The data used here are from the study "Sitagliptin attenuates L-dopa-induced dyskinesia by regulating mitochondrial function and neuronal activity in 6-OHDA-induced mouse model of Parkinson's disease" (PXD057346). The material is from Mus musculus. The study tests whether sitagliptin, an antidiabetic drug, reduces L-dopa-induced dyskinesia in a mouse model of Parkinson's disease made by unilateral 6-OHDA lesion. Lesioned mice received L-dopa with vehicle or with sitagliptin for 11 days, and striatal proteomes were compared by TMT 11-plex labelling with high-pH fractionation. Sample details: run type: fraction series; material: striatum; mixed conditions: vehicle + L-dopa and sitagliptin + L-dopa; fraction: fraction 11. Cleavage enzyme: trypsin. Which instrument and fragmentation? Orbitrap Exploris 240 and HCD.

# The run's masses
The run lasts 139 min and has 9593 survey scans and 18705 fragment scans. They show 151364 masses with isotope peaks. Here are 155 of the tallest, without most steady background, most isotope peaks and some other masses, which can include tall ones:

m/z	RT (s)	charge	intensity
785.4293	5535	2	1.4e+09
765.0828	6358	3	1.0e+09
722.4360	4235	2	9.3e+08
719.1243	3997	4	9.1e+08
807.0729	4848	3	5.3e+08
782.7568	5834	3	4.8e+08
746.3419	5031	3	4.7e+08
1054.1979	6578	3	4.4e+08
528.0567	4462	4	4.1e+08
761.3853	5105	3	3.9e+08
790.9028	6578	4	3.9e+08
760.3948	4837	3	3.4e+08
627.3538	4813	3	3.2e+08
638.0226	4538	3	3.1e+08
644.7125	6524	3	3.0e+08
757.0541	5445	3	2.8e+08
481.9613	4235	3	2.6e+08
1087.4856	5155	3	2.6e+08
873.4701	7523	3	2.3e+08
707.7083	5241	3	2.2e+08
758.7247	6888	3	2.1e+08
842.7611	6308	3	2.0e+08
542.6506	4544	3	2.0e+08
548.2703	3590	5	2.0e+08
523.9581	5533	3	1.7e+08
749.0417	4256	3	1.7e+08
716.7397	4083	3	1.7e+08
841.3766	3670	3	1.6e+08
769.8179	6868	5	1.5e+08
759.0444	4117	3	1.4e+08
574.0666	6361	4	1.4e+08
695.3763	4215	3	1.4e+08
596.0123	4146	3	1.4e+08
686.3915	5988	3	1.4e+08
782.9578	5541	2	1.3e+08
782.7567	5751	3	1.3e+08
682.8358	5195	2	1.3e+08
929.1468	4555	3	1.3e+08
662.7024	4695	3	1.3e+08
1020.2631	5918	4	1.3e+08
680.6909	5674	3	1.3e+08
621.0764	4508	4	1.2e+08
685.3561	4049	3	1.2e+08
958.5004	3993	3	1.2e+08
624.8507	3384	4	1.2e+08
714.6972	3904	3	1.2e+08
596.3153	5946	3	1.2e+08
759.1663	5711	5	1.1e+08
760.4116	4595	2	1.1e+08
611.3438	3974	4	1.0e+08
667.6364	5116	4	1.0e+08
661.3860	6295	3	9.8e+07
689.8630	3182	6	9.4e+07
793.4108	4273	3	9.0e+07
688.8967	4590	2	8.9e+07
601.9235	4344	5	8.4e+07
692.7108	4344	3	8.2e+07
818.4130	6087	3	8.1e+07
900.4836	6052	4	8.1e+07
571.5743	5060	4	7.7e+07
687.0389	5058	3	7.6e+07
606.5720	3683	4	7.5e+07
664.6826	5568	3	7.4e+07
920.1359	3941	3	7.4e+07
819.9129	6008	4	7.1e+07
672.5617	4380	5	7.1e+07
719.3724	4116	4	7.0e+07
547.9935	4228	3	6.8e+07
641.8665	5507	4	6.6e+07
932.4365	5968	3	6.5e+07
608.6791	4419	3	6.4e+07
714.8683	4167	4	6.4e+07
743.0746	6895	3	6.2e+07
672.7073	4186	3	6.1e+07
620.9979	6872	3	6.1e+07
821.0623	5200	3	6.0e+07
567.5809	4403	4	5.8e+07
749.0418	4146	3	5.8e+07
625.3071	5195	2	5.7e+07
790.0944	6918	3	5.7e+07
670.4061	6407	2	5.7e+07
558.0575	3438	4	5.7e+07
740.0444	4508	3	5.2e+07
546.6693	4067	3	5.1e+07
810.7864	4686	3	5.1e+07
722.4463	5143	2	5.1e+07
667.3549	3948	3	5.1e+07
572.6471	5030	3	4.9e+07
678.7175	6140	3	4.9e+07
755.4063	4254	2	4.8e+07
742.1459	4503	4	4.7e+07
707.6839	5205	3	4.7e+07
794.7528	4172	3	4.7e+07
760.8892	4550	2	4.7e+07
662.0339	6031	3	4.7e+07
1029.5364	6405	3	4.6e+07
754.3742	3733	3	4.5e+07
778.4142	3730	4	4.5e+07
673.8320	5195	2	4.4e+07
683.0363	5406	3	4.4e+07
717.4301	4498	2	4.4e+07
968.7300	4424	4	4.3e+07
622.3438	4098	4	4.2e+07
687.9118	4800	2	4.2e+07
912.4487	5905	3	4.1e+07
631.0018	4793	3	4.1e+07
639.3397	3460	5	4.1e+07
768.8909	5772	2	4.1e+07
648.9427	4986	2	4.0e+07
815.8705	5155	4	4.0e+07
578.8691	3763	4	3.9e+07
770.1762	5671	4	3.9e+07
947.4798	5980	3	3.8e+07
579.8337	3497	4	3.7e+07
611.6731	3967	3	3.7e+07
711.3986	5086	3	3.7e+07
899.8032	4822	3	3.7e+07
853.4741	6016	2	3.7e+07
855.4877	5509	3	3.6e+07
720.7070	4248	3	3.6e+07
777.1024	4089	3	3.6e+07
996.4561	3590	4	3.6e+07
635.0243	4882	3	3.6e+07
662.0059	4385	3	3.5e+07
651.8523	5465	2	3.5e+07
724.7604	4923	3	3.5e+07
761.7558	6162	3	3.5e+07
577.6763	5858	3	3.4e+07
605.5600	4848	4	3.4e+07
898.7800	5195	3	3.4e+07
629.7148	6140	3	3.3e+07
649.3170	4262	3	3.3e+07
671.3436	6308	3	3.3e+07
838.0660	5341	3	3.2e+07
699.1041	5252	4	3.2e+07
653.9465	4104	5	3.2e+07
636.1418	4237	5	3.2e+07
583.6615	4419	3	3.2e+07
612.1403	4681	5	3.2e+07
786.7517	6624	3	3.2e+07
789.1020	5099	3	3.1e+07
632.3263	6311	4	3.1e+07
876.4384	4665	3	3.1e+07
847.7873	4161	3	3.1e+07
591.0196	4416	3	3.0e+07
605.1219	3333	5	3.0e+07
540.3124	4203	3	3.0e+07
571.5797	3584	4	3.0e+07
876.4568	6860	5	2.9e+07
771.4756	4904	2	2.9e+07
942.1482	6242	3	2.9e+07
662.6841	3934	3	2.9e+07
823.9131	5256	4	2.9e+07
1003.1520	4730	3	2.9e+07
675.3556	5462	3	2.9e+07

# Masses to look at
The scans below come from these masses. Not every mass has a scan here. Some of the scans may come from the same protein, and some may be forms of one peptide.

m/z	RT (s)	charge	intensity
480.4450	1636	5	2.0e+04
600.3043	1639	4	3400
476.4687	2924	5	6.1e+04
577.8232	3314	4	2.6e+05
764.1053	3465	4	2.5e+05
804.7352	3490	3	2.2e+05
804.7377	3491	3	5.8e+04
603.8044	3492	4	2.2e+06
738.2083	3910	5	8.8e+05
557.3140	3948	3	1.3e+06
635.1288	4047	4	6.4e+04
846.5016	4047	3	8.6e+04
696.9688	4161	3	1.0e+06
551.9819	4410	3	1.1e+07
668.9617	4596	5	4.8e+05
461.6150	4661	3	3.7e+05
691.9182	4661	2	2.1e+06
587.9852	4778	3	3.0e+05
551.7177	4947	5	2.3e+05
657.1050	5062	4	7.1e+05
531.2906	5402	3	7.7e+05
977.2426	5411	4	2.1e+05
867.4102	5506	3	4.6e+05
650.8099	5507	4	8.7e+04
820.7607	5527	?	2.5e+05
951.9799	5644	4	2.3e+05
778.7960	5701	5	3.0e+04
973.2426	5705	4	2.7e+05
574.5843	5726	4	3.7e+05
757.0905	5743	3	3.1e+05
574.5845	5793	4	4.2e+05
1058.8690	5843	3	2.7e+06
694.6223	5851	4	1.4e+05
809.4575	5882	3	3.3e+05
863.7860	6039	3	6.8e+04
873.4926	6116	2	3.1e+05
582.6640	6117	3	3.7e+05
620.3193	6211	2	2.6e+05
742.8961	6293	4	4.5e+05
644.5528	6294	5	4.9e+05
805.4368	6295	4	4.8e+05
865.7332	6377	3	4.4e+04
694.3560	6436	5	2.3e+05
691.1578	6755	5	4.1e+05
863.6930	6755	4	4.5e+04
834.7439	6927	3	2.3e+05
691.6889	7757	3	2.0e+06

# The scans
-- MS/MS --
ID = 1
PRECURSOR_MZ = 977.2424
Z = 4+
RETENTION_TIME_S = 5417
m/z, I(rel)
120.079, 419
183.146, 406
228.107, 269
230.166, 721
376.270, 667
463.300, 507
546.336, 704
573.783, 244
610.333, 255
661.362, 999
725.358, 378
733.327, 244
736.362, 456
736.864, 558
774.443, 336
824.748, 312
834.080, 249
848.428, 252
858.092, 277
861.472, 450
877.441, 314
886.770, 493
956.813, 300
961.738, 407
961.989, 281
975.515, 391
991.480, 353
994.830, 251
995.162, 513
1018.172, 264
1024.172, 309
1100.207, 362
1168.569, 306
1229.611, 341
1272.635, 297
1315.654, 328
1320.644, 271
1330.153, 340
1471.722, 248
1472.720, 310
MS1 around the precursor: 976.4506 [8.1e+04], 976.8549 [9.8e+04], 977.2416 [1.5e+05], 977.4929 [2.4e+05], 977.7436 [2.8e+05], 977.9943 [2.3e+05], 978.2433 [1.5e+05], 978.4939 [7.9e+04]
Identified fragments: y4-64 at 661.362; intact tag at 230.166; y3-64 at 546.336; y1 at 376.270; b11^2+ M+1 at 736.864; y2 at 463.300; b11^2+ at 736.362; y6-64 at 861.472; immonium F at 120.079; y7-64 at 975.515; y4 at 725.358; y5-64 at 774.443; b11 M+1 at 1472.720; b22-17^2+ at 1320.644; y3 at 610.333; b11 at 1471.722; b8^2+ at 573.783; b4 at 733.327
Proposed peptide: (tmt)-DC(cam)VEGSLRPLDRPIC(cam)PSLGFASPLNSLDM(ox)SK(tmt)
Reliability: low
Other candidates: none found

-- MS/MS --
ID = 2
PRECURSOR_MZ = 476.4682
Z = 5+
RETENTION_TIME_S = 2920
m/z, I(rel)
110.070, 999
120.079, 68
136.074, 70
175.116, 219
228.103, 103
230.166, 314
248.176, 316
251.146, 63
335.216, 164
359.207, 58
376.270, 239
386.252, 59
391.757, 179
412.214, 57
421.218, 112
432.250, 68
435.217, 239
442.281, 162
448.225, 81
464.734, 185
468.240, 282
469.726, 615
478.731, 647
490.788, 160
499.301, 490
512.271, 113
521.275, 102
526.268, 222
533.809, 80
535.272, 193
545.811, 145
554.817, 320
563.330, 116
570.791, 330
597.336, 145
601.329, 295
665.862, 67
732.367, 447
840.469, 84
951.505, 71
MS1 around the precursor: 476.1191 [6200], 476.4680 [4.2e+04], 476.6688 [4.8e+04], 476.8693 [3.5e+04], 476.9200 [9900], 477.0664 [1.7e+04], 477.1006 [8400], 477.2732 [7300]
Identified fragments: immonium H at 110.070; b6^2+ at 478.731; b6-18^2+ at 469.726; y6^2+ at 499.301; b4 at 732.367; b8^2+ at 570.791; y7-17^2+ at 554.817; intact tag at 230.166; b3 at 601.329; b5^2+ at 435.217; b7-18^2+ at 526.268; y1 at 175.116; b7^2+ at 535.272; y4^2+ at 391.757; y3^2+ at 335.216; y5^2+ at 442.281; y6-17^2+ at 490.788; y7^2+ at 563.330; int. LH at 251.146; b1 at 359.207
Proposed peptide: (tmt)-ELEMHSLALQNTLHK(tmt)R
Reliability: very high
Other candidates: none found

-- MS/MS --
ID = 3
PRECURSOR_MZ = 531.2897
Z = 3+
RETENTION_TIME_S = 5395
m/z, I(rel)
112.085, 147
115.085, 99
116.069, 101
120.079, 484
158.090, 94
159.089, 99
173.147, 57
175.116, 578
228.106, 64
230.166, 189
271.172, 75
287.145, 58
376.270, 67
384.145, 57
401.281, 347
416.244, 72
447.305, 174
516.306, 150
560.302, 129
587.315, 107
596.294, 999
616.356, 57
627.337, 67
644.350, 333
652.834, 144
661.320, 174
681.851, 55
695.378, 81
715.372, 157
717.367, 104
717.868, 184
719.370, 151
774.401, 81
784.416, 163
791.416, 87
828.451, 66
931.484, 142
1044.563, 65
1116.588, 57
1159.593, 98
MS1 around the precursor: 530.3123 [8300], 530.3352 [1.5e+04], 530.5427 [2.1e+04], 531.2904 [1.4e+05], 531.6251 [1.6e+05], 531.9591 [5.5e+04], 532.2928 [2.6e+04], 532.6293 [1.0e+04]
Identified fragments: b7^2+ at 596.294; y1 at 175.116; immonium F at 120.079; y3 at 401.281; b3 at 644.350; intact tag at 230.166; y6-17 at 784.416; y4 at 516.306; immonium R-17 at 112.085; b8^2+ at 652.834; y7-17 at 931.484; immonium W at 159.089; y9-17 at 1159.593; y1-17 at 158.090; b4 at 791.416; y2-17 at 271.172; b1 at 416.244; y5-18 at 627.337; y8-17 at 1044.563; a3 at 616.356
Proposed peptide: (tmt)-WDLFREDLLR
Reliability: very high
Other candidates: none found

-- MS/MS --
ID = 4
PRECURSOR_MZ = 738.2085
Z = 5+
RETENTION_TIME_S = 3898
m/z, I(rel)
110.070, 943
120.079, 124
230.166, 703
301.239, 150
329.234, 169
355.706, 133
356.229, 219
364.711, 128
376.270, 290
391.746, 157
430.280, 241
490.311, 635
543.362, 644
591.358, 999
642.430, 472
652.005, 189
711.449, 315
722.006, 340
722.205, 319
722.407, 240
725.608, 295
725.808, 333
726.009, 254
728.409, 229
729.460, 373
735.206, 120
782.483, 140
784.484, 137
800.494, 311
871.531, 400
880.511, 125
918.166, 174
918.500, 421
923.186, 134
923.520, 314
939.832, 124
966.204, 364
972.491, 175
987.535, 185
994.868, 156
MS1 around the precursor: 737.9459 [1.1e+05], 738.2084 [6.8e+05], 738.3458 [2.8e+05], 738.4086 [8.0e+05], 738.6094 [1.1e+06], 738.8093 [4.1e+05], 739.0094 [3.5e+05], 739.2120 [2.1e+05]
Identified fragments: y3 at 591.358; immonium H at 110.070; intact tag at 230.166; b3 at 543.362; y2 at 490.311; b4 at 642.430; b7 at 871.531; b5 at 729.460; b5-18 at 711.449; b6 at 800.494; y1 at 376.270; b2 at 430.280; y4 at 728.409; b1 at 329.234; a1 at 301.239; b6-18 at 782.483; b11^2+ at 784.484; y4-18^2+ at 355.706; y4^2+ at 364.711
Proposed peptide: (tmt)-VTLVSAAPEK(tmt)LIC(cam)EM(ox)K(tmt)VEEQHTNK(tmt)
Reliability: very high
Other candidates: none found

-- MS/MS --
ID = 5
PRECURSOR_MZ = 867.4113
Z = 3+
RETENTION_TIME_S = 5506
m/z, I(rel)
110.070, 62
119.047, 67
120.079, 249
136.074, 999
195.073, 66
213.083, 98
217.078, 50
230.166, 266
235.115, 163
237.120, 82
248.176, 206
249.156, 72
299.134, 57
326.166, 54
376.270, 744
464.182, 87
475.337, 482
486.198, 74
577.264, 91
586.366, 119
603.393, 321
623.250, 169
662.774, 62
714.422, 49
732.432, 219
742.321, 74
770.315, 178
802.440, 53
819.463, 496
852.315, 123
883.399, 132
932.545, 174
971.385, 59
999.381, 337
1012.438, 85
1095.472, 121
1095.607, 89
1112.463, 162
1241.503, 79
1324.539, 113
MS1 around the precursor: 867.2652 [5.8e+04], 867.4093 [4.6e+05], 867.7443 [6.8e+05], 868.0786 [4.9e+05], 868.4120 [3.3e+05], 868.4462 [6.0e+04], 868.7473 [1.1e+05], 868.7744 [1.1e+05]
Identified fragments: immonium Y at 136.074; y1 at 376.270; y5 at 819.463; y2 at 475.337; b8 at 999.381; y3 at 603.393; intact tag at 230.166; immonium F at 120.079; y4 at 732.432; int. PHLC(cam)DF at 770.315; y6 at 932.545; int. PHLC(cam)D at 623.250; int. PH at 235.115; b9 at 1112.463; b7 at 852.315; y3-17 at 586.366; b11-18 at 1324.539; int. DP at 213.083; b5 at 577.264; y7 at 1095.607; b4 at 464.182; b10 at 1241.503; b11-18^2+ at 662.774; immonium H at 110.070; a8 at 971.385; y5-17 at 802.440; int. SE at 217.078; y4-18 at 714.422
Proposed peptide: NDPHLC(cam)DFIETYYLSEQVK(tmt)
Reliability: very high
Other candidates: none found

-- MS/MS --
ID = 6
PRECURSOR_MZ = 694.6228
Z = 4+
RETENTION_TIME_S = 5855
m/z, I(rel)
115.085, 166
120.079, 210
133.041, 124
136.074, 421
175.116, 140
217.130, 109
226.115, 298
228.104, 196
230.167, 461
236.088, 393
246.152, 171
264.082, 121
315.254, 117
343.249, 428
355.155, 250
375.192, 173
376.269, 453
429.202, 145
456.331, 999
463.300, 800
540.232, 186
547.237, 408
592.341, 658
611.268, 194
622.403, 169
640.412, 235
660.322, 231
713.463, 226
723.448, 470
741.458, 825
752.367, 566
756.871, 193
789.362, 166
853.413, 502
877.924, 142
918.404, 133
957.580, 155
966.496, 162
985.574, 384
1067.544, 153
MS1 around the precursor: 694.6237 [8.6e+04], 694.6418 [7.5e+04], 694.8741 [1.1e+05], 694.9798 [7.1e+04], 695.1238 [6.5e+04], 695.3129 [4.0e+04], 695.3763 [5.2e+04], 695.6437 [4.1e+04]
Identified fragments: b2 at 456.331; b5 at 741.458; y2 at 463.300; y3 at 592.341; y4 at 752.367; y5 at 853.413; b5-18 at 723.448; intact tag at 230.167; y1 at 376.269; b1 at 343.249; b7 at 985.574; int. PQ at 226.115; int. PQE at 355.155; b4 at 640.412; a5 at 713.463; immonium F at 120.079; int. PQEGQA at 611.268; int. PQEGQ at 540.232; b4-18 at 622.403; y6 at 966.496; a7 at 957.580; y7 at 1067.544; immonium C(cam) at 133.041; a1 at 315.254
Proposed peptide: (tmt)-IIPSTPFPQEGQALTLTC(cam)ESK(tmt)
Reliability: very high
Other candidates: none found

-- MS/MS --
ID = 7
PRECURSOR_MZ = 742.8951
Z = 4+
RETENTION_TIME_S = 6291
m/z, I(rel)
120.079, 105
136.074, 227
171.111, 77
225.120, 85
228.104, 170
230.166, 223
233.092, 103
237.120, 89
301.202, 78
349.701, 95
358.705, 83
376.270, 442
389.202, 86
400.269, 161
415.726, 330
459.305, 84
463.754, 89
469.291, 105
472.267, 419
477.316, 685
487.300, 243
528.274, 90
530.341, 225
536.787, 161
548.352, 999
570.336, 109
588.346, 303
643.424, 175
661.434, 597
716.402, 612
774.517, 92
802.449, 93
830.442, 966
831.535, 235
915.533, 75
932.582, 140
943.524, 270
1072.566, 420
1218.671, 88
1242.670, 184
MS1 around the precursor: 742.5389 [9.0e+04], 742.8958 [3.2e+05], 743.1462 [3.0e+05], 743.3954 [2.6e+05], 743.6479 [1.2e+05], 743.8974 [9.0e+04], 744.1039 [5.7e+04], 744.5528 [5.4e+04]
Identified fragments: y3 at 548.352; b6 at 830.442; y2 at 477.316; b5 at 716.402; y4 at 661.434; y1 at 376.270; b8 at 1072.566; b4 at 588.346; b7 at 943.524; b3 at 487.300; y6 at 831.535; immonium Y at 136.074; y3-18 at 530.341; intact tag at 230.166; b10 at 1242.670; y4-18 at 643.424; b2 at 400.269; y7 at 932.582; b4-18 at 570.336; b3-18 at 469.291; int. MT at 233.092; a6 at 802.449; y5 at 774.517; y10 at 1218.671; a3 at 459.305; b1 at 301.202; int. LG at 171.111; a7 at 915.533
Proposed peptide: (tmt)-AVSTQNLELGLMTYDGNTGLLATK(tmt)
Reliability: very high
Other candidates: none found

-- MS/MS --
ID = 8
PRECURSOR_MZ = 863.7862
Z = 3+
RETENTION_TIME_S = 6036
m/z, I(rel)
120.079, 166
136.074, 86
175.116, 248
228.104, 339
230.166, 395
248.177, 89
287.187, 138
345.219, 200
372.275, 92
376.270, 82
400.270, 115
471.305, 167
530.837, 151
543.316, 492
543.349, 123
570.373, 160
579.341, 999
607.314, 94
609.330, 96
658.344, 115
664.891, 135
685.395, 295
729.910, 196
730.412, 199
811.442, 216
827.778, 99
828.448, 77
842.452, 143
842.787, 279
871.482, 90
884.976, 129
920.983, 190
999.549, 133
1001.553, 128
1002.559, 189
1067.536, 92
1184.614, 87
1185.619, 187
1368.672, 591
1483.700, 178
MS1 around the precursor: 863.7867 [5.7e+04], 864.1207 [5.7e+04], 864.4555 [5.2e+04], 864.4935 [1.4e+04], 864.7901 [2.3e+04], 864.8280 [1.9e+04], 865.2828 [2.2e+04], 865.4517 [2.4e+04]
Identified fragments: b7^2+ at 579.341; y12-64 at 1368.672; y5-64 at 543.316; intact tag at 230.166; b5 at 685.395; p-64^3+ M+1 at 842.787; y1 at 175.116; b11^2+ at 811.442; b10^2+ M+1 at 730.412; b10^2+ at 729.910; y13-64 at 1483.700; b3 at 471.305; immonium F at 120.079; b4 at 570.373; p-64^3+ at 842.452; b1 at 287.187; b12^2+ at 884.976; b2 at 400.270; y6-64 at 658.344; y5 at 607.314; a2 at 372.275; y9-64 at 1067.536; immonium Y at 136.074
Proposed peptide: (tmt)-GIAVDK(tmt)N(deam)GLMYFVDATM(ox)IR
Reliability: very high
Other candidates: none found

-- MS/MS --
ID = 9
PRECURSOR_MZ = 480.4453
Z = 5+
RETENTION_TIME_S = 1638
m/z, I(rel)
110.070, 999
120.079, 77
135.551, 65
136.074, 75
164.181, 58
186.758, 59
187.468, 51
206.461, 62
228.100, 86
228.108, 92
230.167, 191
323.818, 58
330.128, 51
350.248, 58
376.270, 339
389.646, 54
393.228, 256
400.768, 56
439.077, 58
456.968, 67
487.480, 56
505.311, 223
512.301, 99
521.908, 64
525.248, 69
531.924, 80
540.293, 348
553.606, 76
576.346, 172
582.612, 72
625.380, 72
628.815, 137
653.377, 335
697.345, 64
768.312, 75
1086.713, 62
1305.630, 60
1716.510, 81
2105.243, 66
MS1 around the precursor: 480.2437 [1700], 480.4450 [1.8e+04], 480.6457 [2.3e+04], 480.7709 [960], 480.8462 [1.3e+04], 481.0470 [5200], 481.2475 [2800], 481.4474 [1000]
Identified fragments: immonium H at 110.070; b2 at 540.293; y1 at 376.270; b3 at 653.377; b1 at 393.228; y2 at 505.311; intact tag at 230.167; y3 at 576.346; y8^2+ at 628.815; a2 at 512.301; immonium F at 120.079; immonium Y at 136.074; y12^3+ at 582.612; a3 at 625.380; y9^2+ at 697.345
Proposed peptide: (tmt)-YFLHQSHEEREHAEK(tmt)
Reliability: very high
Other candidates: none found

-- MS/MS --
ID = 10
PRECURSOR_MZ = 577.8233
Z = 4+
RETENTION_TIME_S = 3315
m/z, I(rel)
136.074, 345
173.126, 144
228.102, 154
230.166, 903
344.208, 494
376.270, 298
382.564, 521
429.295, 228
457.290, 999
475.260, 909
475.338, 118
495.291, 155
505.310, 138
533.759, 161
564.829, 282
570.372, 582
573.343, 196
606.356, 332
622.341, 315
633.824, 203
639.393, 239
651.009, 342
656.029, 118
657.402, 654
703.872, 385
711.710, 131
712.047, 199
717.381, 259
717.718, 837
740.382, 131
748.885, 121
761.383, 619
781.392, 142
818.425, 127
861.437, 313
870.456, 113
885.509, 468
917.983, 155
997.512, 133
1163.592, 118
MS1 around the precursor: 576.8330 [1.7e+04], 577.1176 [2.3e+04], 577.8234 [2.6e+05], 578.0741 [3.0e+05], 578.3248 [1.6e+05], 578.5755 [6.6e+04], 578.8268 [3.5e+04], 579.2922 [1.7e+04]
Identified fragments: b2 at 457.290; y9^3+ at 475.260; intact tag at 230.166; b4 at 657.402; y10-17^2+ at 761.383; b3 at 570.372; y7^3+ at 382.564; b1 at 344.208; b6 at 885.509; y9-17^2+ at 703.872; immonium Y at 136.074; y3 at 606.356; y8-17^2+ at 622.341; y12-17^2+ at 861.437; y1 at 376.270; y7-17^2+ at 564.829; b4-18 at 639.393; a2 at 429.295; y7^2+ at 573.343; y13-17^2+ at 917.983; y6^2+ at 495.291; y2 at 505.310; b8 at 1163.592
Proposed peptide: (tmt)-NLLSIDYDRNIRTEK(tmt)
Reliability: very high
Other candidates: none found

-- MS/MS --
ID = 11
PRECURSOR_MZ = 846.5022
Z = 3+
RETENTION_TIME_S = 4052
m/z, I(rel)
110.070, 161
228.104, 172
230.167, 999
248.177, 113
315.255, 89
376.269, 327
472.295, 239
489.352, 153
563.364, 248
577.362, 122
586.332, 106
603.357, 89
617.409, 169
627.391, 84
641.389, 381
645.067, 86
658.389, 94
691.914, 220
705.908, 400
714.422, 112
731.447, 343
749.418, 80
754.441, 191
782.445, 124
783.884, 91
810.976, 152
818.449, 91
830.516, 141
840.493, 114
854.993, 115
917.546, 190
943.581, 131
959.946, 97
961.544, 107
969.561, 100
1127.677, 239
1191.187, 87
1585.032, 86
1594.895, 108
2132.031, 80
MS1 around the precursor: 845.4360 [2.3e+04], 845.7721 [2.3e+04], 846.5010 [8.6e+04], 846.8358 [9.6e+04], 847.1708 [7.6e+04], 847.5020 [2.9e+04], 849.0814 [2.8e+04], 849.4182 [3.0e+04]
Identified fragments: intact tag at 230.167; b8^2+ at 705.908; b7^2+ at 641.389; y4 at 731.447; y1 at 376.269; y8 at 1127.677; b9^2+ at 754.441; y6 at 917.546; y3 at 617.409; y2 at 489.352; b10^2+ at 810.976; y5 at 830.516; b4 at 943.581; b6^2+ at 577.362; p-18^3+ at 840.493; y4-17 at 714.422; b3 at 586.332; a1 at 315.255
Proposed peptide: (tmt)-IENK(tmt)PLQEPLSVNQIK(tmt)
Reliability: very high
Other candidates: none found

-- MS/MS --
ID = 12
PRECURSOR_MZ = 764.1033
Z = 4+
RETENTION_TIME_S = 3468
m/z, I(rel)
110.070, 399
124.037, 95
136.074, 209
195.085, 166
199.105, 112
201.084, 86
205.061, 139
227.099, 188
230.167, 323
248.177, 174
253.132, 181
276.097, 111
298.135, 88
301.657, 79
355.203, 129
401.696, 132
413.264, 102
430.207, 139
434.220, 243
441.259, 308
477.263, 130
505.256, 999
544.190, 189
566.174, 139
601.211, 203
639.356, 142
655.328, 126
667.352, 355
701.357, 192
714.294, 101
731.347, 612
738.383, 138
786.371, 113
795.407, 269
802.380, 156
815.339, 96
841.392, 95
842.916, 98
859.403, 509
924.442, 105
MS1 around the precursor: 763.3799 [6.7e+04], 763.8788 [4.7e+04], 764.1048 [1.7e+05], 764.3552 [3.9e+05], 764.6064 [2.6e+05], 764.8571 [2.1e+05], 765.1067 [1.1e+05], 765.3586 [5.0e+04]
Identified fragments: b3 at 505.256; b5 at 731.347; b7 at 859.403; immonium H at 110.070; b5-64 at 667.352; intact tag at 230.167; b3-64 at 441.259; b7-64 at 795.407; b2 at 434.220; immonium Y at 136.074; y6 at 601.211; y5 at 544.190; int. PE at 227.099; int. GH at 195.085; b6 at 802.380; int. GM(ox) at 205.061; b6-64 at 738.383; a3 at 477.263; y10^2+ at 655.328; y12^2+ at 786.371; int. PE-28 at 199.105; int. AGM(ox) at 276.097; y14^2+ at 924.442; y7 at 714.294; y13^2+ at 842.916; y8 at 815.339; b7-18 at 841.392; int. APE at 298.135; int. EA at 201.084
Proposed peptide: (tmt)-M(ox)GAPEAGM(ox)AEYLFDK(tmt)HTLGHGDES
Reliability: very high
Other candidates: none found

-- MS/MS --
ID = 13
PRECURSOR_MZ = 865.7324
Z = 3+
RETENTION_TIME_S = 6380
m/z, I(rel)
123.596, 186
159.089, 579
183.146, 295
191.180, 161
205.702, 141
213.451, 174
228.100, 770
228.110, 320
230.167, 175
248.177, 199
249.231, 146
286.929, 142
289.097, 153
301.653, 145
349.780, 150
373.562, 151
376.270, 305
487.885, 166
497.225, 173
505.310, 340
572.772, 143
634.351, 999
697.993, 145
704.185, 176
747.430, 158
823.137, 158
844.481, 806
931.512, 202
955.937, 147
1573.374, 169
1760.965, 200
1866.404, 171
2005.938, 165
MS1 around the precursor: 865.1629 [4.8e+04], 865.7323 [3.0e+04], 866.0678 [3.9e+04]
Identified fragments: nothing assigned
Proposed peptide: none found

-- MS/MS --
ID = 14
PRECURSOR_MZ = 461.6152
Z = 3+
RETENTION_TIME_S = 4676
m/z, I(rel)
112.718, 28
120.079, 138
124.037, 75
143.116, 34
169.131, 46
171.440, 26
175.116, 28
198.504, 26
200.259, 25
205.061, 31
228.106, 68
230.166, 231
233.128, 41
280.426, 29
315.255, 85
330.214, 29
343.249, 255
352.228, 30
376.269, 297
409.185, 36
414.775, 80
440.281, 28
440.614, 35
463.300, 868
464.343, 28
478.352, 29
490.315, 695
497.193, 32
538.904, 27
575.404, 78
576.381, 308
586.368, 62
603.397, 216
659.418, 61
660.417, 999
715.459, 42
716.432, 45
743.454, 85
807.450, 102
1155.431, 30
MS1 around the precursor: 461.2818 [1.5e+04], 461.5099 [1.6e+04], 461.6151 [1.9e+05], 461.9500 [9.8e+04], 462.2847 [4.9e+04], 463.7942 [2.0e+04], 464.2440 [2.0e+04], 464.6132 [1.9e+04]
Identified fragments: b4 at 660.417; y2 at 463.300; b2 at 490.315; y3 at 576.381; y1 at 376.269; b1 at 343.249; intact tag at 230.166; b3 at 603.397; immonium F at 120.079; b5 at 807.450; b5-64 at 743.454; a1 at 315.255; a3 at 575.404; y4-64 at 659.418; p-64^3+ M+1 at 440.614; int. GM(ox) at 205.061; p-64^3+ at 440.281
Proposed peptide: (tmt)-LFIGM(ox)ISK(tmt)
Reliability: very high
Other candidates: none found

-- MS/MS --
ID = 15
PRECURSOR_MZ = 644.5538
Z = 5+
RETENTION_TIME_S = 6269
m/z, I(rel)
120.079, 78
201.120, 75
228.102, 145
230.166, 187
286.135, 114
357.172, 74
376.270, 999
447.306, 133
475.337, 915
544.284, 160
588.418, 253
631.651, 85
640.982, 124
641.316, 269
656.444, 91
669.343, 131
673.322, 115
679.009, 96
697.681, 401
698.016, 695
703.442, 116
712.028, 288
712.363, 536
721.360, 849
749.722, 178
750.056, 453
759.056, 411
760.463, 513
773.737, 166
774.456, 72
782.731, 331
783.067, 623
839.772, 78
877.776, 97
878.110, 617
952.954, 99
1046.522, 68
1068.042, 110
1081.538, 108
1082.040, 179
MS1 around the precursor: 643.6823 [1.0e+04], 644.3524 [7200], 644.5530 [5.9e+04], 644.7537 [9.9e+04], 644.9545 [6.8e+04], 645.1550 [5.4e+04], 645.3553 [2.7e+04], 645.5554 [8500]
Identified fragments: y1 at 376.270; y2 at 475.337; b19^3+ at 721.360; b18^3+ M+1 at 698.016; b21^3+ M+1 at 783.067; y5 at 760.463; b20^3+ at 759.056; b18^3+ at 697.681; b21^3+ at 782.731; b16^3+ M+1 at 641.316; y3 at 588.418; intact tag at 230.166; b19^2+ M+1 at 1082.040; b4 at 544.284; b16^3+ at 640.982; y4 at 703.442; b5 at 673.322; int. IGD at 286.135; b19^2+ at 1081.538; b24^3+ at 877.776; immonium F at 120.079; int. LS at 201.120; int. AIGD at 357.172
Proposed peptide: (tmt)-AGADEERAETARLSSFIGAIAIGDLVK(tmt)
Reliability: high
Other candidates: none found

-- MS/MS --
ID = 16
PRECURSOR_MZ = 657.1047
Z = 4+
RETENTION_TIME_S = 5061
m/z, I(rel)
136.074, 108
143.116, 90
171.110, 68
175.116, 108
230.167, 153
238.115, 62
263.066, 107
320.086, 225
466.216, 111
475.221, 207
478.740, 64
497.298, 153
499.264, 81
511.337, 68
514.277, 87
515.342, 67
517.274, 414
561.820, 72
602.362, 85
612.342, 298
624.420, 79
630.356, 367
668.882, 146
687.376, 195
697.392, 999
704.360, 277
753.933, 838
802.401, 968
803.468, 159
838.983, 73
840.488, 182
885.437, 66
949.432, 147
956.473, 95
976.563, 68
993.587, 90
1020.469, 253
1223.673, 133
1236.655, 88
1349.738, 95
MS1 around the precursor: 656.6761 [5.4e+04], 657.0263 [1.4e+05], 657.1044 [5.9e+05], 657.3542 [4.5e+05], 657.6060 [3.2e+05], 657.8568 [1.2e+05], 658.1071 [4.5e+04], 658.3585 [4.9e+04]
Identified fragments: y10^2+ at 697.392; b6 at 802.401; y11^2+ at 753.933; b3 at 517.274; b4 at 630.356; y8^2+ at 612.342; b8 at 1020.469; int. GDM(ox) at 320.086; b5 at 687.376; y12^2+ at 803.468; y6^2+ at 497.298; intact tag at 230.167; b7 at 949.432; y9^2+ at 668.882; y8 at 1223.673; y1 at 175.116; int. DM(ox) at 263.066; b8-64 at 956.473; int. IG-28 at 143.116; y6 at 993.587; a4 at 602.362; b3-18 at 499.264; y13^2+ at 838.983; y7^2+ at 561.820; int. IG at 171.110; y6-17 at 976.563; y2-17 at 515.342; b7-64 at 885.437
Proposed peptide: (tmt)-EGTIGDM(ox)AVLGITESFQVK(tmt)R
Reliability: very high
Other candidates: none found

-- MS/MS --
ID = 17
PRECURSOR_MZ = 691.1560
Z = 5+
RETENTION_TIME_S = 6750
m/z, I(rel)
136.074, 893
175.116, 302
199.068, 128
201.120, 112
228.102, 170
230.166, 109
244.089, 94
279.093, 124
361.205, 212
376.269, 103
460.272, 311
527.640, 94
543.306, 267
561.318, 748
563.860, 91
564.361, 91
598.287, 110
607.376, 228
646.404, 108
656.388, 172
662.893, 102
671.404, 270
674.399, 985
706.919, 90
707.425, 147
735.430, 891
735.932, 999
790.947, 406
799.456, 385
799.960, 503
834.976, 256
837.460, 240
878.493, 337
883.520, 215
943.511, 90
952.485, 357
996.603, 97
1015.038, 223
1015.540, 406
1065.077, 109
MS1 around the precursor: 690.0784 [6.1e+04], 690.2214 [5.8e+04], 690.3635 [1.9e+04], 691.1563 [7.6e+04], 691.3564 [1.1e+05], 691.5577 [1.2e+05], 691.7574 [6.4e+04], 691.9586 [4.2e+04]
Identified fragments: y13^2+ M+1 at 735.932; b4 at 674.399; immonium Y at 136.074; y13^2+ at 735.430; b3 at 561.318; y14^2+ M+1 at 799.960; y19^2+ M+1 at 1015.540; y14-17^2+ at 790.947; y14^2+ at 799.456; b6 at 952.485; y16^2+ at 878.493; b2 at 460.272; y1 at 175.116; y11^2+ at 671.404; b3-18 at 543.306; y15^2+ at 834.976; b5 at 837.460; y10^2+ at 607.376; y19^2+ at 1015.038; y7-17 at 883.520; b1 at 361.205; b4-18 at 656.388; y12^2+ M+1 at 707.425; int. YD at 279.093; int. VT at 201.120; intact tag at 230.166; a4 at 646.404; y11-17^2+ at 662.893; y8-17 at 996.603; int. NE at 244.089; y9^2+ at 563.860; y9^2+ M+1 at 564.361; y12^2+ at 706.919
Proposed peptide: (tmt)-MVTLYDNEEVGSESAQGAQSLLTELILRR
Reliability: very high
Other candidates: none found

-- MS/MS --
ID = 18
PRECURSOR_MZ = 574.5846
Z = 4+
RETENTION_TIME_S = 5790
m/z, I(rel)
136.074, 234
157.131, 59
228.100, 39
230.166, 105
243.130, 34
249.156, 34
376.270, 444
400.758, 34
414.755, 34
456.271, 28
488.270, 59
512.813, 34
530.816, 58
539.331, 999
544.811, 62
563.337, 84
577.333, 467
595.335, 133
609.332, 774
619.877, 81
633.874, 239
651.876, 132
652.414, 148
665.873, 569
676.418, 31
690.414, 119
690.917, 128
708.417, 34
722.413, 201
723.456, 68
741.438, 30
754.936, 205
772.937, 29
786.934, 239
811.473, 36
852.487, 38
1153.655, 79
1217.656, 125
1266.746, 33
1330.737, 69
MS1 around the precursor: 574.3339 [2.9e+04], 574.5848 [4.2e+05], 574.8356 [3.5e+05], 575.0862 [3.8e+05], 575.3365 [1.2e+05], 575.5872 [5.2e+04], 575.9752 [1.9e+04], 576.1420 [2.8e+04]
Identified fragments: y2 at 539.331; b8^2+ at 609.332; b9^2+ at 665.873; y1 at 376.270; b11^2+ at 786.934; immonium Y at 136.074; b10^2+ at 722.413; y3 at 652.414; b8 at 1217.656; intact tag at 230.166; b8-64 at 1153.655; b9 at 1330.737; b7^2+ at 544.811; b6^2+ at 488.270; y5 at 852.487; b5-17 at 811.473; int. LE at 243.130; b5^2+ at 414.755; b9-64 at 1266.746
Proposed peptide: (tmt)-ITRVEM(ox)LEIIEAIYK(tmt)
Reliability: very high
Other candidates: none found

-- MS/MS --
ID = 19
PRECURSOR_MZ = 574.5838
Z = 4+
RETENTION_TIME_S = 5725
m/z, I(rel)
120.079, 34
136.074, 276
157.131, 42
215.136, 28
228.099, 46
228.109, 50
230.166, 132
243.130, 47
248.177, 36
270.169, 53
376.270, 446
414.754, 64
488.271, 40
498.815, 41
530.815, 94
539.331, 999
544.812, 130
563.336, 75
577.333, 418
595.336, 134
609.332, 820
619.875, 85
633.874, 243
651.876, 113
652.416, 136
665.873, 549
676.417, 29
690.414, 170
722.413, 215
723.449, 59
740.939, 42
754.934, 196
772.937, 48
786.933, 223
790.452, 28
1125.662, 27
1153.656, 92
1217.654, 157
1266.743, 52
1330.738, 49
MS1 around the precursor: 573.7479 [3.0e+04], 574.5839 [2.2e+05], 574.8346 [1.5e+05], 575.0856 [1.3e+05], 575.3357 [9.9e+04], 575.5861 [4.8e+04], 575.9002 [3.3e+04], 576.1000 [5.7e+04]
Same precursor as scan 18. Shared peaks include that scan's b8^2+, b9, b9^2+, b10^2+, b11^2+, y1, y2 and y3.
Identified fragments: y2 at 539.331; b8^2+ at 609.332; b9^2+ at 665.873; y1 at 376.270; immonium Y at 136.074; b11^2+ at 786.933; b10^2+ at 722.413; b8 at 1217.654; y3 at 652.416; intact tag at 230.166; b7^2+ at 544.812; b8-64 at 1153.656; b5^2+ at 414.754; y4 at 723.449; y2^2+ at 270.169; b9-64 at 1266.743; b9 at 1330.738; int. LE at 243.130; b6^2+ at 488.271; int. LE-28 at 215.136
Proposed peptide: (tmt)-ITRVEM(ox)LEIIEAIYK(tmt)
Reliability: very high
Other candidates: none found

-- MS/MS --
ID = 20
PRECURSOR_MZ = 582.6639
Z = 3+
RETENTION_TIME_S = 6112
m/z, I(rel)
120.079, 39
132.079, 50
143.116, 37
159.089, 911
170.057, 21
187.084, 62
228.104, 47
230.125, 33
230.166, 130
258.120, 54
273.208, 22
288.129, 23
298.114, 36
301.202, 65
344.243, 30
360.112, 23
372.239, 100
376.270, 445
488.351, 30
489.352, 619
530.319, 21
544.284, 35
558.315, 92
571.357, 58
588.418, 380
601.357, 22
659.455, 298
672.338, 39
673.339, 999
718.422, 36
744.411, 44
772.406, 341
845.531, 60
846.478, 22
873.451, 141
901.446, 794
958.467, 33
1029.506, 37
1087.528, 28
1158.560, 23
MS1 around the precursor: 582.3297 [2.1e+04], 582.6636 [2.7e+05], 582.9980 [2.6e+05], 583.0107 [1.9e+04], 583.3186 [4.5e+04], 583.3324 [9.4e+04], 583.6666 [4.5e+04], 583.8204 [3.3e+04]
Identified fragments: b4 at 673.339; immonium W at 159.089; b6 at 901.446; y2 at 489.352; y1 at 376.270; y3 at 588.418; b5 at 772.406; y4 at 659.455; a6 at 873.451; intact tag at 230.166; b2 at 372.239; b3 at 558.315; b1 at 301.202; y5 at 845.531; int. AW at 258.120; a5 at 744.411; int. AW-28 at 230.125; a2 at 344.243; b7 at 1087.528; b8 at 1158.560; a1 at 273.208; a3 at 530.319
Proposed peptide: (tmt)-AAWDVEWAVLK(tmt)
Reliability: very high
Other candidates: none found

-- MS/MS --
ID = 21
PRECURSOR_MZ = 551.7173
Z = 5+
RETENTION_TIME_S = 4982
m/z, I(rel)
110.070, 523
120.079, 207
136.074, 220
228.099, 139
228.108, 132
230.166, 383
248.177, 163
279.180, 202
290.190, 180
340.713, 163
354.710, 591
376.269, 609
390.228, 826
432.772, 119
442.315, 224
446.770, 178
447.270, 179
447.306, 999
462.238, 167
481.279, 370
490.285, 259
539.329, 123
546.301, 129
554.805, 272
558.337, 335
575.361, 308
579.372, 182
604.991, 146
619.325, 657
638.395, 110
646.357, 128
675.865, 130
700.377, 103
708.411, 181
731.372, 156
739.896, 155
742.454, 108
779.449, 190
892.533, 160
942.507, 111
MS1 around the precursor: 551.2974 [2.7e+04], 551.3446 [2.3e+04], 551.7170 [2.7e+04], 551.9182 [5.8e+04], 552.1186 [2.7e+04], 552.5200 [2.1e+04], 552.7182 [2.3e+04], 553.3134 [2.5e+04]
Identified fragments: y2 at 447.306; b5^2+ at 390.228; b9^2+ at 619.325; y1 at 376.269; b4^2+ at 354.710; immonium H at 110.070; intact tag at 230.166; b7-18^2+ at 481.279; y3-17 at 558.337; y3 at 575.361; b8^2+ at 554.805; b7^2+ at 490.285; b2 at 442.315; b5 at 779.449; b3 at 579.372; b4 at 708.411; b3^2+ at 290.190; b6^2+ M+1 at 447.270; b6^2+ at 446.770; b6 at 892.533; b12^2+ at 739.896; b10^2+ at 675.865; y5-17 at 742.454
Proposed peptide: (tmt)-LVHEALSEELAGPVHALAIQAK(tmt)
Reliability: very high
Other candidates: none found

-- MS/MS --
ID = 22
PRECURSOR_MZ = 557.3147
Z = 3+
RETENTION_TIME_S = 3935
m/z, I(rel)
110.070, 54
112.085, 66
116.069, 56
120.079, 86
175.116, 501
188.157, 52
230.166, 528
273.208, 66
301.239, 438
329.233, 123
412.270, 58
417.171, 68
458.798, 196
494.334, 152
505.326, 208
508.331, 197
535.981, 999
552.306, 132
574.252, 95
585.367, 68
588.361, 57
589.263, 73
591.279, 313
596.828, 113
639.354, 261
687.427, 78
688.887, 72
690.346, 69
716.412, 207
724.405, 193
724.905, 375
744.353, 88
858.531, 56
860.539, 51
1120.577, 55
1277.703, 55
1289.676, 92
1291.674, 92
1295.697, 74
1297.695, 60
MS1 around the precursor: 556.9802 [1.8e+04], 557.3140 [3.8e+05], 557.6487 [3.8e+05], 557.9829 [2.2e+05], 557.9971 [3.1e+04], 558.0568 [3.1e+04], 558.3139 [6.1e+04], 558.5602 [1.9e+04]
Identified fragments: y1 at 175.116; a1 at 301.239; y5 at 591.279; b1 at 329.233; y5-17 at 574.252; immonium F at 120.079; y6 at 690.346; immonium R-17 at 112.085
Proposed peptide: (tmt)-VM(ox)FK(tmt)VPGFDR
Reliability: high
Other candidates: none found

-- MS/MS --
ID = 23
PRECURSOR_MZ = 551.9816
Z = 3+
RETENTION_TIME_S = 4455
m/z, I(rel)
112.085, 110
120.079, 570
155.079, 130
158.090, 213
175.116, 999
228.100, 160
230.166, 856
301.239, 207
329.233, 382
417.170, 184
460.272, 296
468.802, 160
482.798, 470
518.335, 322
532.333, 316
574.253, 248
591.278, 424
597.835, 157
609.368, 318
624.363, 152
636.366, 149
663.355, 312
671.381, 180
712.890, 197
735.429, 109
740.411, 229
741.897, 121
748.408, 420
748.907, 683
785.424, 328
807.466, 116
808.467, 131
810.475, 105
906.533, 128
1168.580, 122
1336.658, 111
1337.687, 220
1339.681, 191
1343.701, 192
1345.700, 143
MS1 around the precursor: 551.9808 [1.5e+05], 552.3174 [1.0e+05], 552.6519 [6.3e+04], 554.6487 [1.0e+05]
Compared with scan 22, this peptide measures about 16.00 Da lighter. The peaks in common include that scan's b1, y1 and y5.
Identified fragments: y1 at 175.116; intact tag at 230.166; immonium F at 120.079; b4^2+ at 482.798; y5 at 591.278; b1 at 329.233; b7^2+ at 609.368; b5^2+ at 532.333; y9^2+ at 663.355; b2 at 460.272; y5-17 at 574.253; b9^2+ at 740.411; y1-17 at 158.090; a1 at 301.239; int. PGFD at 417.170; y8^2+ at 597.835; int. MFK(tmt) at 636.366; int. PG at 155.079; immonium R-17 at 112.085; int. MFK(tmt)V at 735.429
Proposed peptide: (tmt)-VMFK(tmt)VPGFDR
Reliability: very high
Other candidates: none found

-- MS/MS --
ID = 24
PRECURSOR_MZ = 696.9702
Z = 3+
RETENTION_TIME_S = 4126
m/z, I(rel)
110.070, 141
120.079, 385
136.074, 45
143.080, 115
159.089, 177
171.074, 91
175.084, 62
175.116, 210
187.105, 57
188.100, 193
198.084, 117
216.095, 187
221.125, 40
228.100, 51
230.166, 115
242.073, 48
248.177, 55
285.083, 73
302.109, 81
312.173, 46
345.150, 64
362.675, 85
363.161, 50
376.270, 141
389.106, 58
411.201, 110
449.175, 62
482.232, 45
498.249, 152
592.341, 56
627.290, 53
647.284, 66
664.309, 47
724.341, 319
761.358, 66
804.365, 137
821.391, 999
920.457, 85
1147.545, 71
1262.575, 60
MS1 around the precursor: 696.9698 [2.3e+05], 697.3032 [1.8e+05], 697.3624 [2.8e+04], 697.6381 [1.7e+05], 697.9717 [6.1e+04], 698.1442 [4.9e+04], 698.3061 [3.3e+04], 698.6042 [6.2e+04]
Identified fragments: nothing assigned
Proposed peptide: unidentified

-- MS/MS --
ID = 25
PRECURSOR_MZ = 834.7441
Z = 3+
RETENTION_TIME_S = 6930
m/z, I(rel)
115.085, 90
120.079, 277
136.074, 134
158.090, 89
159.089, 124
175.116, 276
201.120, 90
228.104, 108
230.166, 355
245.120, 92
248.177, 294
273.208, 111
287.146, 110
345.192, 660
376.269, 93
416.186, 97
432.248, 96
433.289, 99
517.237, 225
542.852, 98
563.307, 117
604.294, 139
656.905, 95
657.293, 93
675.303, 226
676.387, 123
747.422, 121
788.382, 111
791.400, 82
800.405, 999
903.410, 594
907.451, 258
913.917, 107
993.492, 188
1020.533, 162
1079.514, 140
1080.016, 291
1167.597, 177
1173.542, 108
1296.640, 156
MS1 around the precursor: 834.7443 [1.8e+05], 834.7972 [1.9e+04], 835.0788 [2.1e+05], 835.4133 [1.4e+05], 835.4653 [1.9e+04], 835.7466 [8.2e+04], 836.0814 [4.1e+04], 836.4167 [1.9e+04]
Identified fragments: y13^2+ at 800.405; b1 at 345.192; b7 at 903.410; intact tag at 230.166; y19^2+ M+1 at 1080.016; immonium F at 120.079; y1 at 175.116; y8 at 907.451; b5 at 675.303; b3 at 517.237; y17^2+ at 993.492; y10 at 1167.597; y9 at 1020.533; y11 at 1296.640; y19^2+ at 1079.514; y6 at 676.387; y7 at 747.422; y5 at 563.307; b6 at 788.382; b14^2+ at 913.917; b5-18 at 657.293; y2-17 at 245.120; int. LS at 201.120; y1-17 at 158.090; y13-18^2+ at 791.400
Proposed peptide: (tmt)-N(deam)GDGTIDFREFIC(cam)ALSITSR
Reliability: very high
Other candidates: none found

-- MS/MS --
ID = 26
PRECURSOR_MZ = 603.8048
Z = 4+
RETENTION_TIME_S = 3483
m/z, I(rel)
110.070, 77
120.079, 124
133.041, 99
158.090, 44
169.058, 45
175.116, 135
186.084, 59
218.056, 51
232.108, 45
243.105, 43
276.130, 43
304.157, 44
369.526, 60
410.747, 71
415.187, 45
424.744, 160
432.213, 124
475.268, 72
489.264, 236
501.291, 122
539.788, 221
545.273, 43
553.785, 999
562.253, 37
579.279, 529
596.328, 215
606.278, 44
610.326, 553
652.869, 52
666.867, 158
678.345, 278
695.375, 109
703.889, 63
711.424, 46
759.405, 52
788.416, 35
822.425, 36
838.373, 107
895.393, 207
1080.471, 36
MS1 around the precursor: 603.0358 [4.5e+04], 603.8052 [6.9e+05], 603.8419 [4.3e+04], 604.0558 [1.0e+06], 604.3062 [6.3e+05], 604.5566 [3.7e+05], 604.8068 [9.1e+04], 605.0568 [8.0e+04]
Identified fragments: b7^2+ at 553.785; b8^2+ at 610.326; y4 at 579.279; y5 at 678.345; b6^2+ at 489.264; y7 at 895.393; b5^2+ at 424.744; b9^2+ at 666.867; y1 at 175.116; immonium F at 120.079; y3 at 432.213; b2 at 501.291; b10^2+ at 695.375; y6 at 838.373; immonium C(cam) at 133.041; immonium H at 110.070; b7^3+ at 369.526; int. GQ at 186.084; b11^2+ at 759.405; int. GC(cam) at 218.056; b4 at 711.424; y3-17 at 415.187; y2 at 304.157; int. PLHEE at 606.278; y1-17 at 158.090; b7-17^2+ at 545.273; int. GQG at 243.105; int. FQ at 276.130; y4-17 at 562.253; y9 at 1080.471
Proposed peptide: (tmt)-RDPLHEELLGQGC(cam)VFQER
Reliability: very high
Other candidates: none found

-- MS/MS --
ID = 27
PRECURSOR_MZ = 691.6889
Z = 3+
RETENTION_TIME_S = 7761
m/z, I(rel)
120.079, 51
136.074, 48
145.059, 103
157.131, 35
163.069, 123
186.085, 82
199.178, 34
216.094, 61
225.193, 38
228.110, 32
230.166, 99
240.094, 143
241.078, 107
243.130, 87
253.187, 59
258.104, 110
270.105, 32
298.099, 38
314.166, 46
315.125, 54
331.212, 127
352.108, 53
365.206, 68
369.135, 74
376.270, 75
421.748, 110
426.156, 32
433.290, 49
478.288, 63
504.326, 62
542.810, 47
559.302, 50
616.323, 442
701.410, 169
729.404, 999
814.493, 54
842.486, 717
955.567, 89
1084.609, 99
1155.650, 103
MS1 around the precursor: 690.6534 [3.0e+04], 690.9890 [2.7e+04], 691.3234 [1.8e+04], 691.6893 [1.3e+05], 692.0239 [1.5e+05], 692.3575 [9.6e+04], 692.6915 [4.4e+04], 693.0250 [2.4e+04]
Identified fragments: b5 at 729.404; b6 at 842.486; b4 at 616.323; a5 at 701.410; int. QE-18 at 240.094; b1 at 331.212; y2 at 163.069; int. QE at 258.104; y2-18 at 145.059; b9 at 1155.650; b8 at 1084.609; intact tag at 230.166; b7 at 955.567; int. LE at 243.130; int. GQ at 186.085; y3-18 at 216.094; a6 at 814.493; int. GQE at 315.125; b3 at 559.302; int. LEA at 314.166
Proposed peptide: (tmt)-TPMGLLLEALGQEQEAGS
Reliability: very high
Other candidates: none found

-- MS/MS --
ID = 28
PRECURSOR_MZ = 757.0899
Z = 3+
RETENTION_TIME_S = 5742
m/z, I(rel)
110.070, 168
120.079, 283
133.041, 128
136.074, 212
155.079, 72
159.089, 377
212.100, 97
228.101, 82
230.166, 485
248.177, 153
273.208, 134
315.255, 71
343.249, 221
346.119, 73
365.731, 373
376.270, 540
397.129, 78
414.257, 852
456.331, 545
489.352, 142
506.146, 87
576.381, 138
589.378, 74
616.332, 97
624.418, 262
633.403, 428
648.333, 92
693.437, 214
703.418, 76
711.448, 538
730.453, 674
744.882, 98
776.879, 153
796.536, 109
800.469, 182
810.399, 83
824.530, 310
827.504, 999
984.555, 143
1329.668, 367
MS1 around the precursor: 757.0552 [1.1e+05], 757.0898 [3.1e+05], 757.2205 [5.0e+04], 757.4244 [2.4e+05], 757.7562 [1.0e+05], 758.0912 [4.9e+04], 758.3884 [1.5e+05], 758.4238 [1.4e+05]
Identified fragments: y6 at 827.504; y6^2+ at 414.257; y5 at 730.453; b2 at 456.331; y1 at 376.270; b5 at 711.448; intact tag at 230.166; y4 at 633.403; y5^2+ at 365.731; b10 at 1329.668; b6 at 824.530; b4 at 624.418; b1 at 343.249; b5-18 at 693.437; b7 at 984.555; y2 at 489.352; y3 at 576.381; immonium C(cam) at 133.041; a6 at 796.536; int. C(cam)TED at 506.146; int. TED at 346.119; int. PG at 155.079; a1 at 315.255
Proposed peptide: (tmt)-LLPASLC(cam)TEDIPPGSLK(tmt)
Reliability: very high
Other candidates: none found

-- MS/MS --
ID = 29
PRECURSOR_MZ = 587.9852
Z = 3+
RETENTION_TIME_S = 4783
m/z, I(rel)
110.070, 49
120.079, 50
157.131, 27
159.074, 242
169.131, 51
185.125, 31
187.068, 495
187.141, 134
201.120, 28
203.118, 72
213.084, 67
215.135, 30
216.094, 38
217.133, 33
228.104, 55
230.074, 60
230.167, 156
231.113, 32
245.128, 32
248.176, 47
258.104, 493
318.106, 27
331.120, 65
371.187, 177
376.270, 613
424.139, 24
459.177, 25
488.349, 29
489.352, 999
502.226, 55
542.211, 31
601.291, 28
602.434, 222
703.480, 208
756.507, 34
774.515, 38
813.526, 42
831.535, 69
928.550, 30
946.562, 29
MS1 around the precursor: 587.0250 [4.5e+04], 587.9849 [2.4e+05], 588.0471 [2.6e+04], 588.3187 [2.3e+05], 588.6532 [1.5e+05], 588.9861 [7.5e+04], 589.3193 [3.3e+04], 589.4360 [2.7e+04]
Identified fragments: y2 at 489.352; y1 at 376.270; b2 at 187.068; b3 at 258.104; a2 at 159.074; y3 at 602.434; y4 at 703.480; b4 at 371.187; intact tag at 230.167; int. TI-28 at 187.141; int. MV-28 at 203.118; y6 at 831.535; int. TND at 331.120; int. ND at 230.074; b5 at 502.226; y6-18 at 813.526; y5 at 774.515; int. TN at 216.094; y5-18 at 756.507; int. LM-28 at 217.133; int. MV at 231.113; int. LM at 245.128; int. AL at 185.125; y7-18 at 928.550; int. TI at 215.135; y7 at 946.562; b6 at 601.291; int. VT at 201.120; int. AL-28 at 157.131
Proposed peptide: DAALMVTNDGATILK(tmt)
Reliability: very high
Other candidates: none found

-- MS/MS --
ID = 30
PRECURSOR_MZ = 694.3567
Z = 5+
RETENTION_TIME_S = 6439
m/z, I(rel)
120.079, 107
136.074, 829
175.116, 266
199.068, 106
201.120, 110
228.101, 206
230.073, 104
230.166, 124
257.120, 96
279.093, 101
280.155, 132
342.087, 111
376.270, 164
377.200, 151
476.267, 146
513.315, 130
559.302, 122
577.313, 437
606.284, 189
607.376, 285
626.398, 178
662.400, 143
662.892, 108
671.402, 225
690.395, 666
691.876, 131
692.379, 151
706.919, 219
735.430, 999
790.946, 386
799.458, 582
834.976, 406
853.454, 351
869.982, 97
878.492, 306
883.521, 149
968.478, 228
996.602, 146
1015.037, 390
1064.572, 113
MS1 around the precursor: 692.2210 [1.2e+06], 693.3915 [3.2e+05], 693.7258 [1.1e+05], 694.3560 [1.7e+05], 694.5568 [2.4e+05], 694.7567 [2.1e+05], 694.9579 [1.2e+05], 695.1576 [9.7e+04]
Against scan 17, this peptide measures about 16.00 Da heavier. Recurring here: scan 17's y10^2+, y11^2+, y12^2+, y13^2+, y14^2+, y15^2+, y16^2+ and y19^2+. Shifted by that mass: scan 17's b1 to 377.200, b2 to 476.267, b3 to 577.313, b4 to 690.395, b5 to 853.454.
Identified fragments: y13^2+ at 735.430; immonium Y at 136.074; b4 at 690.395; y14^2+ at 799.458; b3 at 577.313; y15^2+ at 834.976; y19^2+ at 1015.037; y14-17^2+ at 790.946; b5 at 853.454; y16^2+ at 878.492; y10^2+ at 607.376; y1 at 175.116; b6 at 968.478; y11^2+ at 671.402; y12^2+ at 706.919; b4-64 at 626.398; b1 at 377.200; y7-17 at 883.521; y8-17 at 996.602; b2 at 476.267; y11-18^2+ at 662.400; b3-64 at 513.315; intact tag at 230.166; b3-18 at 559.302; y20^2+ at 1064.572; int. VT at 201.120; y11-17^2+ at 662.892; int. DN at 230.073; int. YD at 279.093; y16-17^2+ at 869.982; int. AQG at 257.120
Proposed peptide: (tmt)-M(ox)VTLYDNEEVGSESAQGAQSLLTELILRR
Reliability: very high
Other candidates: none found

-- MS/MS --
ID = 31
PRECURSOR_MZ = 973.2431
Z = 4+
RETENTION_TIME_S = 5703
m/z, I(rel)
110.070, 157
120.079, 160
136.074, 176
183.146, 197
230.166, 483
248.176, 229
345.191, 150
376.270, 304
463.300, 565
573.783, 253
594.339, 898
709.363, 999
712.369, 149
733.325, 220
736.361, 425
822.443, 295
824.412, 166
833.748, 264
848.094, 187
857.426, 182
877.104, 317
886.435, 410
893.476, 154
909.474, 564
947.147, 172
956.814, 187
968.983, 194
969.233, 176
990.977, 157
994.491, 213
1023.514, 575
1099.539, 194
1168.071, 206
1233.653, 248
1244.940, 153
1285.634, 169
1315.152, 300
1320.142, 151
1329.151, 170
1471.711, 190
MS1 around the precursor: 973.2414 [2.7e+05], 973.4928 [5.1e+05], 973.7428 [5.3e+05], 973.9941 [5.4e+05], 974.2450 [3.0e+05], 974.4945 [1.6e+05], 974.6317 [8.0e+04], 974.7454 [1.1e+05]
Identified fragments: y4 at 709.363; y3 at 594.339; y7 at 1023.514; y2 at 463.300; y6 at 909.474; intact tag at 230.166; b11^2+ at 736.361; b22^3+ at 886.435; y1 at 376.270; y5 at 822.443; b20^3+ at 833.748; b8^2+ at 573.783; y9 at 1233.653; b4 at 733.325; b25^3+ at 994.491; b19-17^2+ at 1168.071; p-17^4+ at 968.983; b28^3+ at 1099.539; b11 at 1471.711; b21^3+ at 857.426; p-17^4+ M+1 at 969.233; b22^2+ at 1329.151; b21^2+ at 1285.634; immonium F at 120.079; b15-17^2+ at 990.977; b22-18^2+ at 1320.142; b1 at 345.191
Proposed peptide: (tmt)-DC(cam)VEGSLRPLDRPIC(cam)PSLGFASPLNSLDMSK(tmt)
Reliability: high
Other candidates: none found

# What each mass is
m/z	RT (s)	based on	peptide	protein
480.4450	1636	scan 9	(tmt)-YFLHQSHEEREHAEK(tmt)	Fth1
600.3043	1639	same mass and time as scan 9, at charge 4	(tmt)-YFLHQSHEEREHAEK(tmt)	Fth1
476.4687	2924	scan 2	(tmt)-ELEMHSLALQNTLHK(tmt)R	Mtcl1
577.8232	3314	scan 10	(tmt)-NLLSIDYDRNIRTEK(tmt)	Tenm2
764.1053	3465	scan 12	(tmt)-M(ox)GAPEAGM(ox)AEYLFDK(tmt)HTLGHGDES	Fth1
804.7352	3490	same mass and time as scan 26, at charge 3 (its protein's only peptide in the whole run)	(tmt)-RDPLHEELLGQGC(cam)VFQER	Sardh (rests on one peptide)
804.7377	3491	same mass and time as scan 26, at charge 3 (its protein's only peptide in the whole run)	(tmt)-RDPLHEELLGQGC(cam)VFQER	Sardh (rests on one peptide)
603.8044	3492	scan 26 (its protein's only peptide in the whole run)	(tmt)-RDPLHEELLGQGC(cam)VFQER	Sardh (rests on one peptide)
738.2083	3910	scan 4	(tmt)-VTLVSAAPEK(tmt)LIC(cam)EM(ox)K(tmt)VEEQHTNK(tmt)	Acot13
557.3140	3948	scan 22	(tmt)-VM(ox)FK(tmt)VPGFDR	Acot13
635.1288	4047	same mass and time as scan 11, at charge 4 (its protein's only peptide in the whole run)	(tmt)-IENK(tmt)PLQEPLSVNQIK(tmt)	Zeb1 (rests on one peptide)
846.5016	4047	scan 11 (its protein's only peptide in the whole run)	(tmt)-IENK(tmt)PLQEPLSVNQIK(tmt)	Zeb1 (rests on one peptide)
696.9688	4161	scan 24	unlabelled	-
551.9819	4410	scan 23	(tmt)-VMFK(tmt)VPGFDR	Acot13
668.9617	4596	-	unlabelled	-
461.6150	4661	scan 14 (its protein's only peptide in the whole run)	(tmt)-LFIGM(ox)ISK(tmt)	Celf1 (rests on one peptide)
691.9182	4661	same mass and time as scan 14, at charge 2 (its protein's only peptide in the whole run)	(tmt)-LFIGM(ox)ISK(tmt)	Celf1 (rests on one peptide)
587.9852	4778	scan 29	DAALMVTNDGATILK(tmt)	Cct2
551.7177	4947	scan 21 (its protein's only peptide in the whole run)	(tmt)-LVHEALSEELAGPVHALAIQAK(tmt)	Bola1 (rests on one peptide)
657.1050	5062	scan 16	(tmt)-EGTIGDM(ox)AVLGITESFQVK(tmt)R	Cct2
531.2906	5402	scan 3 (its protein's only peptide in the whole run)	(tmt)-WDLFREDLLR	Poglut1 (rests on one peptide)
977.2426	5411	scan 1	(tmt)-DC(cam)VEGSLRPLDRPIC(cam)PSLGFASPLNSLDM(ox)SK(tmt) (uncertain)	Mtcl1, if the peptide is right
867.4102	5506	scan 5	NDPHLC(cam)DFIETYYLSEQVK(tmt)	Fth1
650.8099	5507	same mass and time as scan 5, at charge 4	NDPHLC(cam)DFIETYYLSEQVK(tmt)	Fth1
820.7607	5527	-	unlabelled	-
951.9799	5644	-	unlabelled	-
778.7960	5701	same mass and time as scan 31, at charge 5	(tmt)-DC(cam)VEGSLRPLDRPIC(cam)PSLGFASPLNSLDMSK(tmt)	Mtcl1
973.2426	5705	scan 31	(tmt)-DC(cam)VEGSLRPLDRPIC(cam)PSLGFASPLNSLDMSK(tmt)	Mtcl1
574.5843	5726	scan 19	(tmt)-ITRVEM(ox)LEIIEAIYK(tmt)	Vsnl1
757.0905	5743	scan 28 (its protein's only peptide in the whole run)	(tmt)-LLPASLC(cam)TEDIPPGSLK(tmt)	Szt2 (rests on one peptide)
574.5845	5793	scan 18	(tmt)-ITRVEM(ox)LEIIEAIYK(tmt)	Vsnl1
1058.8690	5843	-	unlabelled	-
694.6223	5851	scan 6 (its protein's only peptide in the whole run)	(tmt)-IIPSTPFPQEGQALTLTC(cam)ESK(tmt)	Cadm2 (rests on one peptide)
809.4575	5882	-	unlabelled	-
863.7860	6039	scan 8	(tmt)-GIAVDK(tmt)N(deam)GLMYFVDATM(ox)IR	Tenm2
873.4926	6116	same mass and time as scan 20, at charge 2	(tmt)-AAWDVEWAVLK(tmt)	Mtcl1
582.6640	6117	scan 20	(tmt)-AAWDVEWAVLK(tmt)	Mtcl1
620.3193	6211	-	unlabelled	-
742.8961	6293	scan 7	(tmt)-AVSTQNLELGLMTYDGNTGLLATK(tmt)	Tenm2
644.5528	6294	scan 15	(tmt)-AGADEERAETARLSSFIGAIAIGDLVK(tmt)	Cct2
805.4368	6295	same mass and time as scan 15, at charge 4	(tmt)-AGADEERAETARLSSFIGAIAIGDLVK(tmt)	Cct2
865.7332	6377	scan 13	unlabelled	-
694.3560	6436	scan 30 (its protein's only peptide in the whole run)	(tmt)-M(ox)VTLYDNEEVGSESAQGAQSLLTELILRR	Dnpep (rests on one peptide)
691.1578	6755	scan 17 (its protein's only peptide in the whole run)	(tmt)-MVTLYDNEEVGSESAQGAQSLLTELILRR	Dnpep (rests on one peptide)
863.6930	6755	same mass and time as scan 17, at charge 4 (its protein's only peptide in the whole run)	(tmt)-MVTLYDNEEVGSESAQGAQSLLTELILRR	Dnpep (rests on one peptide)
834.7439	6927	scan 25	(tmt)-N(deam)GDGTIDFREFIC(cam)ALSITSR	Vsnl1
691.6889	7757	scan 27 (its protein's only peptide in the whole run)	(tmt)-TPMGLLLEALGQEQEAGS	Praf2 (rests on one peptide)

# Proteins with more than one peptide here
- Scans 2, 20 and 31: 3 peptides of Microtubule cross-linking factor 1 (Mtcl1, Q3UHU5). These scans cover residues 993-1008, 1164-1174 and 1561-1591 of its 1945 residues. Scan 1 may belong here too.
- Scans 4, 22 and 23: 2 peptides of Acyl-coenzyme A thioesterase 13 (Acot13, Q9CQR4). These scans cover residues 14-23 and 28-51 of its 140 residues.
- Scans 5, 9 and 12: 3 peptides of Ferritin heavy chain (Fth1, P09528). These scans cover residues 55-69, 126-144 and 159-182 of its 182 residues.
- Scans 7, 8 and 10: 3 peptides of Teneurin-2 (Tenm2, Q9WTS5). These scans cover residues 1350-1368, 1659-1682 and 1835-1849 of its 2764 residues.
- Scans 15, 16 and 29: 3 peptides of T-complex protein 1 subunit beta (Cct2, P80314). These scans cover residues 14-40, 58-72 and 482-501 of its 535 residues.
- Scans 18, 19 and 25: 2 peptides of Visinin-like protein 1 (Vsnl1, P62761). These scans cover residues 75-94 and 116-130 of its 191 residues.